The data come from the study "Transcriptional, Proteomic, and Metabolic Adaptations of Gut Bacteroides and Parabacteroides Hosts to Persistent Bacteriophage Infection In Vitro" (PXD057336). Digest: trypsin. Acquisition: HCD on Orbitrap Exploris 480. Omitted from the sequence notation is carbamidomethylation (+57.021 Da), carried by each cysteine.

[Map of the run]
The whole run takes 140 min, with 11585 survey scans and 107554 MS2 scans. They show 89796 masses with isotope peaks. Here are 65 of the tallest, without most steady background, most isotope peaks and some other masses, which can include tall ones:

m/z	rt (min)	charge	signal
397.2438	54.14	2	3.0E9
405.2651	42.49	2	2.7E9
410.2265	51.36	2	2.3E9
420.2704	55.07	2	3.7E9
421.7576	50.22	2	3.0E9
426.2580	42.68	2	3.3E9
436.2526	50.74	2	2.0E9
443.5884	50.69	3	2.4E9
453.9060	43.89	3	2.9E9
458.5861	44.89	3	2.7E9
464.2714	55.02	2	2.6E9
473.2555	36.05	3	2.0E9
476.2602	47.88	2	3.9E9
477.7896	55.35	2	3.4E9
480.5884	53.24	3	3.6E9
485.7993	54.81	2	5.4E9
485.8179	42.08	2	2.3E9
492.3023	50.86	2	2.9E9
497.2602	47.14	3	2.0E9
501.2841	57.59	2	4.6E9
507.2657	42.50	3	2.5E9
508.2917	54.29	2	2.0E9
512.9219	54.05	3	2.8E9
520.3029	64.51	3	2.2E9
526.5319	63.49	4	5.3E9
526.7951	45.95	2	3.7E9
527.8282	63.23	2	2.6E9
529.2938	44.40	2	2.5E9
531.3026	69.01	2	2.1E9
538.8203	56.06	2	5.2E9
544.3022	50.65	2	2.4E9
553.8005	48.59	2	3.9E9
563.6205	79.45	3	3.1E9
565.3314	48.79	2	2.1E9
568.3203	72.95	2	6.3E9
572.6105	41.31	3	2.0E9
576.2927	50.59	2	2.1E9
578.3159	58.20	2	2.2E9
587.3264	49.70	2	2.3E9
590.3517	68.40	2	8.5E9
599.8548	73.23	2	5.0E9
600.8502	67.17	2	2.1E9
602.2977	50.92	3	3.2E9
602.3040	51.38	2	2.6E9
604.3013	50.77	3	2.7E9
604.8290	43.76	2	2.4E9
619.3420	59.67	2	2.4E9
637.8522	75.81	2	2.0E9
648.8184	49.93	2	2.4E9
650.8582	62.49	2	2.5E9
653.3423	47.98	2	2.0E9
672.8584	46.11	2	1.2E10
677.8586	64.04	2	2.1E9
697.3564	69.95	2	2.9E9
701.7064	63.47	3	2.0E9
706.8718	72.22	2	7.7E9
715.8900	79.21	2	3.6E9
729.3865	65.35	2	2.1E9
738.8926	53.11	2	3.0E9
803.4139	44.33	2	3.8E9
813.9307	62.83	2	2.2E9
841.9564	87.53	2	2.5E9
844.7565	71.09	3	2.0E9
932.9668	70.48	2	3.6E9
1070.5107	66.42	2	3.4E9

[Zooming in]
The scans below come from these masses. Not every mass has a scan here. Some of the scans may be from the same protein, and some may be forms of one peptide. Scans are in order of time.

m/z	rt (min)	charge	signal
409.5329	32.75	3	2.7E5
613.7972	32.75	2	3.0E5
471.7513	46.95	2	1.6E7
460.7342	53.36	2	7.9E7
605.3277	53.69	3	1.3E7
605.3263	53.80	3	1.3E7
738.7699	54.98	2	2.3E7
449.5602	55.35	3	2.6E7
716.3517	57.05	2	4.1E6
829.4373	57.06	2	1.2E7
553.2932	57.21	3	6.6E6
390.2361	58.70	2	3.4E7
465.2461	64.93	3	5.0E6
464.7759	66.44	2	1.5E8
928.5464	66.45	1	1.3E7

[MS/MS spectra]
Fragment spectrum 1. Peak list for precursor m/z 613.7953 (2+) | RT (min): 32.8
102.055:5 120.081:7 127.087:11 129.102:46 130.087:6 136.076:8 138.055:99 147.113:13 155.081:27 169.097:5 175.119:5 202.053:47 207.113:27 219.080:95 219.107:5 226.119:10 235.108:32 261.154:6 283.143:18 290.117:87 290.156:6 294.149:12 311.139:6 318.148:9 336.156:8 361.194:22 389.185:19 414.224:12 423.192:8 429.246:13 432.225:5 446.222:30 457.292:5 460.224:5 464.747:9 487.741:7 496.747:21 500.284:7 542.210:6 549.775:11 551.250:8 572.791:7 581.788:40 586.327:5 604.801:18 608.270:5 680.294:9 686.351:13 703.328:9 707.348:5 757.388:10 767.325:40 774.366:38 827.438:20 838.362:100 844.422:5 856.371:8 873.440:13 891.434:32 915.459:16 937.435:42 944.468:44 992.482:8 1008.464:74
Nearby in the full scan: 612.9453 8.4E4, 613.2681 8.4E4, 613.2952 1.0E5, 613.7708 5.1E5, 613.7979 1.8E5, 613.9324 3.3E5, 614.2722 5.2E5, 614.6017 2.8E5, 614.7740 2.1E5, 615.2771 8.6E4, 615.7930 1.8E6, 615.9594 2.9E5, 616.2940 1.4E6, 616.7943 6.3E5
Best candidate: SFTPSKQEM[Oxidation]R
Match confidence: 90%
Protein: Amidophosphoribosyltransferase (DWX27_04590, A0A3E4IDD2, Bacteroides intestinalis)
What each peak is: 175.119 -> y1 | 707.348 -> y5 | 891.434 -> y7 | 446.222 -> y7²⁺ | 992.482 -> y8 | 496.747 -> y8²⁺ | 235.108 -> b2 | 336.156 -> b3 | 389.185 -> y6-NH3²⁺ | 827.438 -> y7-CH4SO | 414.224 -> y7-CH4SO²⁺ | 464.747 -> y8-CH4SO²⁺ | 487.741 -> y8-H2O²⁺ | 318.148 -> b3-H2O | 207.113 -> a2 | 102.055 -> imm. E | 120.081 -> imm. F
Probably co-isolated: AM[Oxidation]AVASEQEM[Oxidation]K/2 at m/z 613.77, with 147.113 -> y1 | 219.080 -> b2 | 290.117 -> b3 | 294.149 -> y2 | 423.192 -> y3 | 460.224 -> b5 | 551.250 -> y4 | 680.294 -> y5 | 767.325 -> y6 | 838.362 -> y7 | 937.435 -> y8 | 1008.464 -> y9

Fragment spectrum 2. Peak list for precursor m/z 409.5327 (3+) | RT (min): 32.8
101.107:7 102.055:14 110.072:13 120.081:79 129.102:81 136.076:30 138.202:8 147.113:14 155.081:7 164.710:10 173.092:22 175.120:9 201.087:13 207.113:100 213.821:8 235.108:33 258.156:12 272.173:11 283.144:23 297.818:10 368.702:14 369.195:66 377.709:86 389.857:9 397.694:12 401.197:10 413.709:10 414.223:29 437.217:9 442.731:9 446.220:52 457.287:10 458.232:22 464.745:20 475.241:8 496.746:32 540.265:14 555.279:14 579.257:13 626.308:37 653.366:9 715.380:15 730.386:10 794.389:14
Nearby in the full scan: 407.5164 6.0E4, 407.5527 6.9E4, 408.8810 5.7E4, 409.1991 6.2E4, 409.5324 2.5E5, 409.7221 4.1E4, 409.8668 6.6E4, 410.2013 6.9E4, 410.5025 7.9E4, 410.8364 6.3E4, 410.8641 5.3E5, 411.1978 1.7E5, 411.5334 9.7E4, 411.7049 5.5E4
The same neutral mass as scan 1, at another charge and at about the same time. The peaks in common include scan 1's b2, y1, y7²⁺ and y8²⁺.
Best candidate: SFTPSKQEM[Oxidation]R
Match confidence: 98%
Protein: Amidophosphoribosyltransferase (DWX27_04590, A0A3E4IDD2, Bacteroides intestinalis)
What each peak is: 175.120 -> y1 | 579.257 -> y4 | 794.389 -> y6 | 397.694 -> y6²⁺ | 446.220 -> y7²⁺ | 297.818 -> y7³⁺ | 496.746 -> y8²⁺ | 235.108 -> b2 | 258.156 -> y2-CH4SO | 730.386 -> y6-CH4SO | 414.223 -> y7-CH4SO²⁺ | 437.217 -> y7-H2O²⁺ | 464.745 -> y8-CH4SO²⁺ | 207.113 -> a2 | 101.107 -> imm. K | 102.055 -> imm. E | 120.081 -> imm. F

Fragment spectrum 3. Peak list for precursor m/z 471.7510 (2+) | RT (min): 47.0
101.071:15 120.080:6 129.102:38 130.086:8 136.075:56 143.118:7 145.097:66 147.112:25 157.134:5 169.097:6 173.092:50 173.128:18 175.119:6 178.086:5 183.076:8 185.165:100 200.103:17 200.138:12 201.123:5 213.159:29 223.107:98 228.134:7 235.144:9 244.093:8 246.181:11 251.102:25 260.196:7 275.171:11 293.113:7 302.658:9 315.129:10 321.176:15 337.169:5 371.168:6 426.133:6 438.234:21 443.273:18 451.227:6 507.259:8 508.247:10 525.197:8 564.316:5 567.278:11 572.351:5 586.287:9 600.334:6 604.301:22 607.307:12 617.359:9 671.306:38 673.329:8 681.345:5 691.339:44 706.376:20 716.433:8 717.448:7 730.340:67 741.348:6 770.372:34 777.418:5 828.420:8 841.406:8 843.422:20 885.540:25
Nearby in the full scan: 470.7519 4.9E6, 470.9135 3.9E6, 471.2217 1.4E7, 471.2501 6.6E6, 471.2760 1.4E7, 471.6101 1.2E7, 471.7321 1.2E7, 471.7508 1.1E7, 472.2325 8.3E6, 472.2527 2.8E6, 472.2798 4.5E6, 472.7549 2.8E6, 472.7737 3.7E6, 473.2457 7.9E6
Best candidate: VLYEYGAK
Match confidence: 99%
Protein: Amidophosphoribosyltransferase (DWX27_04590, A0A3E4IDD2, Bacteroides intestinalis)
What each peak is: 147.112 -> y1 | 275.171 -> y3 | 438.234 -> y4 | 567.278 -> y5 | 730.340 -> y6 | 843.422 -> y7 | 213.159 -> b2 | 129.102 -> y1-H2O | 130.086 -> y1-NH3 | 200.138 -> y2-H2O | 201.123 -> y2-NH3 | 185.165 -> a2 | 136.075 -> imm. Y
Probably co-isolated: TAVYM[Oxidation]DVK/2 at m/z 471.73, with 173.092 -> b2 | 246.181 -> y2 | 508.247 -> y4 | 671.306 -> y5 | 770.372 -> y6 | 841.406 -> y7

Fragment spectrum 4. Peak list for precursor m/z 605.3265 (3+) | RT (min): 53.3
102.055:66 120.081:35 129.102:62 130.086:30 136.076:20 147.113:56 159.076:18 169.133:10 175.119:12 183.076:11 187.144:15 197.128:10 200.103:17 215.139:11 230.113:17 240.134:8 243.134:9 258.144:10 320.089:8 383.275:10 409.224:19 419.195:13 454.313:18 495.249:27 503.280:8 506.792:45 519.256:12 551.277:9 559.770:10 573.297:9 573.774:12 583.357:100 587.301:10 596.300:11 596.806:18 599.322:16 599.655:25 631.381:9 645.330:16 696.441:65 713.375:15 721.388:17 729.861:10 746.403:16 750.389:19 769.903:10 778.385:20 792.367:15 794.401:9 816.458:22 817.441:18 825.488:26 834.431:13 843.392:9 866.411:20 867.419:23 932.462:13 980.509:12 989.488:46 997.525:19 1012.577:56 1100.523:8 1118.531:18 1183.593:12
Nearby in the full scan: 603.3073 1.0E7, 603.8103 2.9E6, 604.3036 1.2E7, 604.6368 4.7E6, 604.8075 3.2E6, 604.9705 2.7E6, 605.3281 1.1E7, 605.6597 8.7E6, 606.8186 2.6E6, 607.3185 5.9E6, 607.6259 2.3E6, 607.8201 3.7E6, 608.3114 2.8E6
Best candidate: RIIAELEGDADKNLEK
Match confidence: 99%
Protein: Amidophosphoribosyltransferase (DWX27_04590, A0A3E4IDD2, Bacteroides intestinalis)
What each peak is: 147.113 -> y1 | 503.280 -> y4 | 631.381 -> y5 | 746.403 -> y6 | 817.441 -> y7 | 409.224 -> y7²⁺ | 932.462 -> y8 | 989.488 -> y9 | 495.249 -> y9²⁺ | 1118.531 -> y10 | 559.770 -> y10²⁺ | 383.275 -> b3 | 454.313 -> b4 | 583.357 -> b5 | 696.441 -> b6 | 825.488 -> b7 | 997.525 -> b9 | 1183.593 -> b11 | 713.375 -> b13²⁺ | 769.903 -> b14²⁺ | 834.431 -> b15²⁺ | 129.102 -> y1-H2O | 130.086 -> y1-NH3 | 258.144 -> y2-H2O | 1100.523 -> y10-H2O | 980.509 -> b9-NH3 | 599.322 -> precursor-H2O³⁺ | 599.655 -> precursor-NH3³⁺ | 215.139 -> int(EL-CO) | 243.134 -> int(EL) | 102.055 -> imm. E

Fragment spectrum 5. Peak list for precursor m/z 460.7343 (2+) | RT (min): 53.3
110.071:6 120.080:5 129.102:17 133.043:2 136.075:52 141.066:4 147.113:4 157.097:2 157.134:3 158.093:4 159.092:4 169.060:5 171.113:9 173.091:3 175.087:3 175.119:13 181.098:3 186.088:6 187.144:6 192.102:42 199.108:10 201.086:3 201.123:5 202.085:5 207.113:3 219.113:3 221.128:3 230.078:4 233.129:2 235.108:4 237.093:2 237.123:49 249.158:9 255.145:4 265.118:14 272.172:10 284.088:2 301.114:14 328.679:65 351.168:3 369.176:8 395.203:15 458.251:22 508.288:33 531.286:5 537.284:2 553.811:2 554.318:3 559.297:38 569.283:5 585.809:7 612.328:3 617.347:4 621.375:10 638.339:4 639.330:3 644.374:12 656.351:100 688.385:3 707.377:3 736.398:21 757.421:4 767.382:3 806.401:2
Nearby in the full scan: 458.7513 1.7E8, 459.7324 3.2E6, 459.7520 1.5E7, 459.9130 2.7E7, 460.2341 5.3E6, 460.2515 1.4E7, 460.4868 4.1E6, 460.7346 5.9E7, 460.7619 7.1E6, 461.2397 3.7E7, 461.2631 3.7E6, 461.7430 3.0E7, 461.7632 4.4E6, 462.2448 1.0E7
Best candidate: YTPTWPR
Match confidence: 99%
Protein: Amidophosphoribosyltransferase (DWX27_04590, A0A3E4IDD2, Bacteroides intestinalis)
What each peak is: 175.119 -> y1 | 272.172 -> y2 | 458.251 -> y3 | 559.297 -> y4 | 656.351 -> y5 | 328.679 -> y5²⁺ | 265.118 -> b2 | 158.093 -> y1-NH3 | 255.145 -> y2-NH3 | 638.339 -> y5-H2O | 639.330 -> y5-NH3 | 237.123 -> a2 | 171.113 -> int(TP-CO) | 181.098 -> int(TP-H2O) | 199.108 -> int(TP) | 136.075 -> imm. Y | 159.092 -> imm. W
Probably co-isolated: ANDILGYR/2 at m/z 461.24, with 186.088 -> b2 | 301.114 -> b3 | 395.203 -> y3 | 508.288 -> y4 | 621.375 -> y5 | 736.398 -> y6

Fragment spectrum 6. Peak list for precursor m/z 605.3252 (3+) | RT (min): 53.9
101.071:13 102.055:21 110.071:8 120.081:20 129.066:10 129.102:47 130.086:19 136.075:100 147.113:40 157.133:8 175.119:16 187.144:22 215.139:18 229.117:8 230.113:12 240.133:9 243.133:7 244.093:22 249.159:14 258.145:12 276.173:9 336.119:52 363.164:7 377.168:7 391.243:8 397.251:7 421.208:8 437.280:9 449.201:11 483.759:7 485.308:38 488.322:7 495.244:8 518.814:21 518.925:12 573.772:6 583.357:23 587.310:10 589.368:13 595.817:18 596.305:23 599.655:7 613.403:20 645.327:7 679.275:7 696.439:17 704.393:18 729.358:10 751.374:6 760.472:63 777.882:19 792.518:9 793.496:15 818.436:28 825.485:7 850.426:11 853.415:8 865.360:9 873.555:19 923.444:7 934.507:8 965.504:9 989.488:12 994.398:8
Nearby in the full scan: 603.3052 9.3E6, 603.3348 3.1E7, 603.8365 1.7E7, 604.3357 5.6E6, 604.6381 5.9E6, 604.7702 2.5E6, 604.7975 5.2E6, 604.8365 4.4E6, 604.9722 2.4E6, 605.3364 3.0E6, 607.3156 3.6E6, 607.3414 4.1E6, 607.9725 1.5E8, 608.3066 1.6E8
The same precursor as scan 4. The peaks in common include scan 4's b5, b6, b7, y1, y9 and y9²⁺.
Best candidate: RIIAELEGDADKNLEK
Match confidence: 90%
Protein: Amidophosphoribosyltransferase (DWX27_04590, A0A3E4IDD2, Bacteroides intestinalis)
What each peak is: 147.113 -> y1 | 989.488 -> y9 | 495.244 -> y9²⁺ | 583.357 -> b5 | 696.439 -> b6 | 825.485 -> b7 | 129.102 -> y1-H2O | 130.086 -> y1-NH3 | 258.145 -> y2-H2O | 599.655 -> precursor-NH3³⁺ | 102.055 -> imm. E

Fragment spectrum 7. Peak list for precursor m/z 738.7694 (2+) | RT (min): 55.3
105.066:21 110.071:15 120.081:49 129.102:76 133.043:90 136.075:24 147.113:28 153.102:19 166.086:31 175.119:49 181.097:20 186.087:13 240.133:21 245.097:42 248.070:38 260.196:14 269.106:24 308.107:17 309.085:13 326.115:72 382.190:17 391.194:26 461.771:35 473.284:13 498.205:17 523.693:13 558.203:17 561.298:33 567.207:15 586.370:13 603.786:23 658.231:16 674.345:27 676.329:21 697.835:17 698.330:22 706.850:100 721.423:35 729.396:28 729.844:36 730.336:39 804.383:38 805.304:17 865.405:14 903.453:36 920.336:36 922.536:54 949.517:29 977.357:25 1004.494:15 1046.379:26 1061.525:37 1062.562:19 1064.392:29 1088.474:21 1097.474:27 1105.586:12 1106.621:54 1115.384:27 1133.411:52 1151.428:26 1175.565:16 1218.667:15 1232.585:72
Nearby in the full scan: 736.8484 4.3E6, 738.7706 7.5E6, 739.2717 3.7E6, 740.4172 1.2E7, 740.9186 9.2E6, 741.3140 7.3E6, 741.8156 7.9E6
Best candidate: VCTHCFDGSSCF
Match confidence: 99%
Protein: Amidophosphoribosyltransferase (DWX27_04590, A0A3E4IDD2, Bacteroides intestinalis)
What each peak is: 166.086 -> y1 | 326.115 -> y2 | 498.205 -> b4 | 658.231 -> b5 | 805.304 -> b6 | 920.336 -> b7 | 977.357 -> b8 | 1064.392 -> b9 | 1151.428 -> b10 | 308.107 -> y2-H2O | 1046.379 -> b9-H2O | 523.693 -> b9-H2O²⁺ | 1133.411 -> b10-H2O | 567.207 -> b10-H2O²⁺ | 110.071 -> imm. H | 120.081 -> imm. F | 133.043 -> imm. C(cam)

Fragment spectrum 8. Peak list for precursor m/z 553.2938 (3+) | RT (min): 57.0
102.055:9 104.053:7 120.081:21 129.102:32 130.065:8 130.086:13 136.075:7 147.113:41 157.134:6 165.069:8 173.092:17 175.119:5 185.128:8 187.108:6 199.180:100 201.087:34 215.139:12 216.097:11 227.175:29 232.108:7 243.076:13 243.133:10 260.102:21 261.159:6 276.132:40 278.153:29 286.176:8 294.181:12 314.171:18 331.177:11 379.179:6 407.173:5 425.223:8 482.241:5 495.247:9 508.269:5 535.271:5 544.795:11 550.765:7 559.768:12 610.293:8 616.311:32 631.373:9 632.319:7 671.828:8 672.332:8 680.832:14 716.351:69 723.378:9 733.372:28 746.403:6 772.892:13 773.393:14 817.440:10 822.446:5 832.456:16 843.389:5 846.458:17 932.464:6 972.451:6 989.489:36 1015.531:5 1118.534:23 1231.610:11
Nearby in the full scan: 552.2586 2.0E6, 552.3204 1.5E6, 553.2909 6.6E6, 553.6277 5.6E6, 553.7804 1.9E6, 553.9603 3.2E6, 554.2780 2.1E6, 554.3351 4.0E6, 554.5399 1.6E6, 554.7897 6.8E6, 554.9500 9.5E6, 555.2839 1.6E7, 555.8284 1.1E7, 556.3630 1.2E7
Against scan 6, this peptide measures about 156.09 Da lighter. The peaks in common include scan 6's y1, y9 and y9²⁺.
Best candidate: IIAELEGDADKNLEK
Match confidence: 99%
Protein: Amidophosphoribosyltransferase (DWX27_04590, A0A3E4IDD2, Bacteroides intestinalis)
What each peak is: 147.113 -> y1 | 631.373 -> y5 | 746.403 -> y6 | 817.440 -> y7 | 932.464 -> y8 | 989.489 -> y9 | 495.247 -> y9²⁺ | 1118.534 -> y10 | 559.768 -> y10²⁺ | 1231.610 -> y11 | 616.311 -> y11²⁺ | 680.832 -> y12²⁺ | 716.351 -> y13²⁺ | 772.892 -> y14²⁺ | 227.175 -> b2 | 129.102 -> y1-H2O | 130.086 -> y1-NH3 | 550.765 -> y10-H2O²⁺ | 671.828 -> y12-H2O²⁺ | 199.180 -> a2 | 157.134 -> int(IA-CO) | 173.092 -> int(AE-CO) | 185.128 -> int(IA) | 201.087 -> int(AE) | 215.139 -> int(EL-CO) | 243.133 -> int(EL) | 314.171 -> int(IAE) | 102.055 -> imm. E | 672.332 -> y12-H2O²⁺+i | 773.393 -> y14²⁺+i

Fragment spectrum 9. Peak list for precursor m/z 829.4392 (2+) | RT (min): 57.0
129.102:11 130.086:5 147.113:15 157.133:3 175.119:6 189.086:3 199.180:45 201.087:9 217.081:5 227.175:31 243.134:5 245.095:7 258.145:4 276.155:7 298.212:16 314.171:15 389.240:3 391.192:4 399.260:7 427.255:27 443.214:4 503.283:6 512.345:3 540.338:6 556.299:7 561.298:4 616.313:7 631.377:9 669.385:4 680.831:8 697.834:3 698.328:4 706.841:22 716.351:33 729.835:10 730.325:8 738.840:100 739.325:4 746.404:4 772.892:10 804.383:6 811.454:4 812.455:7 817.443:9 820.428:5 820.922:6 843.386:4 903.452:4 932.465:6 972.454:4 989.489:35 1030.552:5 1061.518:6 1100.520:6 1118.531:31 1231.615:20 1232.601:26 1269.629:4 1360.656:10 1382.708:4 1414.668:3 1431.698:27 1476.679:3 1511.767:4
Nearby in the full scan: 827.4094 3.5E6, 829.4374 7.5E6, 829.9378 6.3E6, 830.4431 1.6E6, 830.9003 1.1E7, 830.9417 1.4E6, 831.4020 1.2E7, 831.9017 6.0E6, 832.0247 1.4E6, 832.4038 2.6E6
Same neutral mass as scan 8, in a different charge state and at about the same time. The peaks in common include scan 8's y8, y9, y10, y11, y11²⁺, y12²⁺, y13²⁺ and y14²⁺.
Best candidate: IIAELEGDADKNLEK
Match confidence: 99%
Protein: Amidophosphoribosyltransferase (DWX27_04590, A0A3E4IDD2, Bacteroides intestinalis)
What each peak is: 147.113 -> y1 | 276.155 -> y2 | 389.240 -> y3 | 503.283 -> y4 | 631.377 -> y5 | 746.404 -> y6 | 817.443 -> y7 | 932.465 -> y8 | 989.489 -> y9 | 1118.531 -> y10 | 1231.615 -> y11 | 616.313 -> y11²⁺ | 1360.656 -> y12 | 680.831 -> y12²⁺ | 1431.698 -> y13 | 716.351 -> y13²⁺ | 772.892 -> y14²⁺ | 227.175 -> b2 | 298.212 -> b3 | 427.255 -> b4 | 540.338 -> b5 | 669.385 -> b6 | 1269.629 -> b12 | 1382.708 -> b13 | 1511.767 -> b14 | 129.102 -> y1-H2O | 130.086 -> y1-NH3 | 258.145 -> y2-H2O | 972.454 -> y9-NH3 | 1100.520 -> y10-H2O | 1414.668 -> y13-NH3 | 199.180 -> a2 | 399.260 -> a4 | 512.345 -> a5 | 820.428 -> precursor-H2O²⁺ | 820.922 -> precursor-NH3²⁺ | 201.087 -> int(AE) | 243.134 -> int(EL) | 314.171 -> int(IAE) | 443.214 -> int(AELE)

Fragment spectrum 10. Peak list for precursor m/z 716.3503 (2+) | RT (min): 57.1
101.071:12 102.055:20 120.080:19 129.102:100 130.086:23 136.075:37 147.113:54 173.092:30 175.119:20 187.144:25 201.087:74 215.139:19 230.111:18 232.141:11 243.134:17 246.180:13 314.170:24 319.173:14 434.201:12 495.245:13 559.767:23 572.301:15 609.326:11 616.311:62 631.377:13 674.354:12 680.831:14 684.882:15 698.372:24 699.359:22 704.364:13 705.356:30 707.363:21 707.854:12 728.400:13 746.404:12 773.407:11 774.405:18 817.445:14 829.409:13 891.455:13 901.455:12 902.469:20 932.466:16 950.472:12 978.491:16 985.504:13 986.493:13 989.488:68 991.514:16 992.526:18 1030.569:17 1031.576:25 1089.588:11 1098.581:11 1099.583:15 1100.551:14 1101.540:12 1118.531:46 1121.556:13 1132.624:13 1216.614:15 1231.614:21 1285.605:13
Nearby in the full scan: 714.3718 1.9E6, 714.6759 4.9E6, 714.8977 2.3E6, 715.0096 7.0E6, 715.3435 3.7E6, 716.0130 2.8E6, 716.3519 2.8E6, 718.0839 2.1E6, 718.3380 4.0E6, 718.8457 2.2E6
Relative to scan 8, the neutral mass is about 226.17 Da lighter. Recurring here: that scan's y8, y9, y9²⁺, y10, y10²⁺, y11, y11²⁺ and y12²⁺.
Best candidate: AELEGDADKNLEK
Match confidence: 99%
Protein: Amidophosphoribosyltransferase (DWX27_04590, A0A3E4IDD2, Bacteroides intestinalis)
What each peak is: 147.113 -> y1 | 631.377 -> y5 | 746.404 -> y6 | 817.445 -> y7 | 932.466 -> y8 | 989.488 -> y9 | 495.245 -> y9²⁺ | 1118.531 -> y10 | 559.767 -> y10²⁺ | 1231.614 -> y11 | 616.311 -> y11²⁺ | 680.831 -> y12²⁺ | 201.087 -> b2 | 314.170 -> b3 | 129.102 -> y1-H2O | 130.086 -> y1-NH3 | 173.092 -> a2 | 102.055 -> imm. E

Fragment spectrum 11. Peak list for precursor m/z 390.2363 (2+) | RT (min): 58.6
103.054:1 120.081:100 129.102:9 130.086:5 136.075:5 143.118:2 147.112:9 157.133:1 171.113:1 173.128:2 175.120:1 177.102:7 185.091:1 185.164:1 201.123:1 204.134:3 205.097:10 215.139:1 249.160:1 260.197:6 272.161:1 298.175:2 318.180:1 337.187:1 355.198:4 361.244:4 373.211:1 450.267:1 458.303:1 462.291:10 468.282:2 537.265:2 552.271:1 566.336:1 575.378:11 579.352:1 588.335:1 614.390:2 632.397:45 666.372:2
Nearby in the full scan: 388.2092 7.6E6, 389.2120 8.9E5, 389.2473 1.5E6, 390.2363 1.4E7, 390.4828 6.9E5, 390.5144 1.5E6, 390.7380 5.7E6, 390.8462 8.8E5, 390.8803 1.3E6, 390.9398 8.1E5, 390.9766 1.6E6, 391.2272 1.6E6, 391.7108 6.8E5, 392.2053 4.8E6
Best candidate: FGLTTLK
Match confidence: 99%
Protein: Amidophosphoribosyltransferase (DWX27_04590, A0A3E4IDD2, Bacteroides intestinalis)
What each peak is: 147.112 -> y1 | 260.197 -> y2 | 361.244 -> y3 | 462.291 -> y4 | 575.378 -> y5 | 632.397 -> y6 | 205.097 -> b2 | 318.180 -> b3 | 129.102 -> y1-H2O | 130.086 -> y1-NH3 | 614.390 -> y6-H2O | 177.102 -> a2 | 143.118 -> int(GL-CO) | 171.113 -> int(GL) | 215.139 -> int(LT) | 272.161 -> int(GLT) | 120.081 -> imm. F

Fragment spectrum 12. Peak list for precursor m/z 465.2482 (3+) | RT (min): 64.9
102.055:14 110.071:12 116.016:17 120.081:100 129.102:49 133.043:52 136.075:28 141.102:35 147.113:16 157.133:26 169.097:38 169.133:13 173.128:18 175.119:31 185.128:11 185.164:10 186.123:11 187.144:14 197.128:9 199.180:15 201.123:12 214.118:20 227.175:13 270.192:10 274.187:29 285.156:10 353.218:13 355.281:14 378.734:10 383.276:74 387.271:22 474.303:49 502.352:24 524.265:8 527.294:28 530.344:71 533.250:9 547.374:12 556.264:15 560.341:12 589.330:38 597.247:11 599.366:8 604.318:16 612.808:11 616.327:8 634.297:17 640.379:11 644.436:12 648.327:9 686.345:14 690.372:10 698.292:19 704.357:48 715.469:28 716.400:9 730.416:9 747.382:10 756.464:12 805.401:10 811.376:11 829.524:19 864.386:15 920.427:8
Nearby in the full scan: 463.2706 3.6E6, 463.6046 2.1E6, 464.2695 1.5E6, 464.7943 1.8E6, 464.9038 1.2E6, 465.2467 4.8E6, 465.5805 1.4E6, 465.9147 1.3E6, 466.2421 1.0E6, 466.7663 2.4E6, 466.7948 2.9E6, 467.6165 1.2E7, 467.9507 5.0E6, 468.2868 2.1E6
Best candidate: RLLFCDDSIVR
Match confidence: 75%
Other possibilities: RILFCDDSIVR (confidence 20%)
Protein: Amidophosphoribosyltransferase (DWX27_04590, A0A3E4IDD2, Bacteroides intestinalis)
What each peak is, taking the likeliest candidate: 175.119 -> y1 | 274.187 -> y2 | 387.271 -> y3 | 474.303 -> y4 | 589.330 -> y5 | 704.357 -> y6 | 864.386 -> y7 | 270.192 -> b2 | 383.276 -> b3 | 530.344 -> b4 | 690.372 -> b5 | 805.401 -> b6 | 920.427 -> b7 | 686.345 -> y6-H2O | 355.281 -> a3 | 502.352 -> a4 | 173.128 -> int(SI-CO) | 199.180 -> int(LL-CO) | 201.123 -> int(SI) | 227.175 -> int(LL) | 120.081 -> imm. F | 133.043 -> imm. C(cam)

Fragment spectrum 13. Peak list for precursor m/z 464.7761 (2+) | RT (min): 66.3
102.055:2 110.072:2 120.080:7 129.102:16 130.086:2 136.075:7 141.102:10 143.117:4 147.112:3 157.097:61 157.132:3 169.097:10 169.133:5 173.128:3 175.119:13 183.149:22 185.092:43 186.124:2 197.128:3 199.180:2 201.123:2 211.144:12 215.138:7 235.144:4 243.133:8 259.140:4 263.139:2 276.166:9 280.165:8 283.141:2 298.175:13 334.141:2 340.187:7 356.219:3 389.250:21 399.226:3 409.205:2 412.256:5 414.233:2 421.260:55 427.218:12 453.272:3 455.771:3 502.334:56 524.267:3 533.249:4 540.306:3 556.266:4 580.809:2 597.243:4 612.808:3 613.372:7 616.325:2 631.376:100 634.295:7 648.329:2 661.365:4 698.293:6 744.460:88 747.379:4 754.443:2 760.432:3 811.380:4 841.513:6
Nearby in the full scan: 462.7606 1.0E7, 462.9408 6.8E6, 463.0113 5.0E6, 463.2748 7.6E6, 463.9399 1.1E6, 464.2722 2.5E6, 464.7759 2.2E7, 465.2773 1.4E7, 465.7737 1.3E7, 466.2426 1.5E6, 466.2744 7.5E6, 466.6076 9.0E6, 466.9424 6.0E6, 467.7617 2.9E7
Best candidate: SPLELITR
Match confidence: 99%
Protein: Amidophosphoribosyltransferase (DWX27_04590, A0A3E4IDD2, Bacteroides intestinalis)
What each peak is: 175.119 -> y1 | 276.166 -> y2 | 389.250 -> y3 | 502.334 -> y4 | 631.376 -> y5 | 744.460 -> y6 | 841.513 -> y7 | 421.260 -> y7²⁺ | 185.092 -> b2 | 298.175 -> b3 | 427.218 -> b4 | 540.306 -> b5 | 259.140 -> y2-NH3 | 613.372 -> y5-H2O | 412.256 -> y7-H2O²⁺ | 280.165 -> b3-H2O | 409.205 -> b4-H2O | 157.097 -> a2 | 399.226 -> a4 | 455.771 -> precursor-H2O²⁺ | 183.149 -> int(PL-CO) | 197.128 -> int(IT-H2O) | 211.144 -> int(PL) | 215.138 -> int(IT) | 243.133 -> int(LE) | 340.187 -> int(PLE) | 356.219 -> int(LEL) | 453.272 -> int(PLEL) | 102.055 -> imm. E

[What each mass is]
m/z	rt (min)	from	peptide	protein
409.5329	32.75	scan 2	SFTPSKQEM[Oxidation]R	Amidophosphoribosyltransferase (A0A3E4IDD2)
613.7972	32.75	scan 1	SFTPSKQEM[Oxidation]R	Amidophosphoribosyltransferase (A0A3E4IDD2)
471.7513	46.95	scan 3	VLYEYGAK	Amidophosphoribosyltransferase (A0A3E4IDD2)
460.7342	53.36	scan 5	YTPTWPR	Amidophosphoribosyltransferase (A0A3E4IDD2)
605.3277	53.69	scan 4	RIIAELEGDADKNLEK	Amidophosphoribosyltransferase (A0A3E4IDD2)
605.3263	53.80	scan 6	RIIAELEGDADKNLEK	Amidophosphoribosyltransferase (A0A3E4IDD2)
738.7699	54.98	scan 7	VCTHCFDGSSCF	Amidophosphoribosyltransferase (A0A3E4IDD2)
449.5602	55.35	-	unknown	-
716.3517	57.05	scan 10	AELEGDADKNLEK	Amidophosphoribosyltransferase (A0A3E4IDD2)
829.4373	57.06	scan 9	IIAELEGDADKNLEK	Amidophosphoribosyltransferase (A0A3E4IDD2)
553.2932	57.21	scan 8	IIAELEGDADKNLEK	Amidophosphoribosyltransferase (A0A3E4IDD2)
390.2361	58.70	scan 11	FGLTTLK	Amidophosphoribosyltransferase (A0A3E4IDD2)
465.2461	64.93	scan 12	RLLFCDDSIVR (I or L uncertain)	Amidophosphoribosyltransferase (A0A3E4IDD2)
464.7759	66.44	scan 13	SPLELITR	Amidophosphoribosyltransferase (A0A3E4IDD2)
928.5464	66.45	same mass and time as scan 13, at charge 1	SPLELITR	Amidophosphoribosyltransferase (A0A3E4IDD2)

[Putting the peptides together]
- Scans 1, 2, 3, 4, 5, 6, 7, 8, 9, 10, 11, 12 and 13: 10 peptides of Amidophosphoribosyltransferase (DWX27_04590, A0A3E4IDD2, Bacteroides intestinalis). These scans cover residues 305-321, 340-350, 360-367, 392-415, 435-441 and 459-470 of its 470 residues.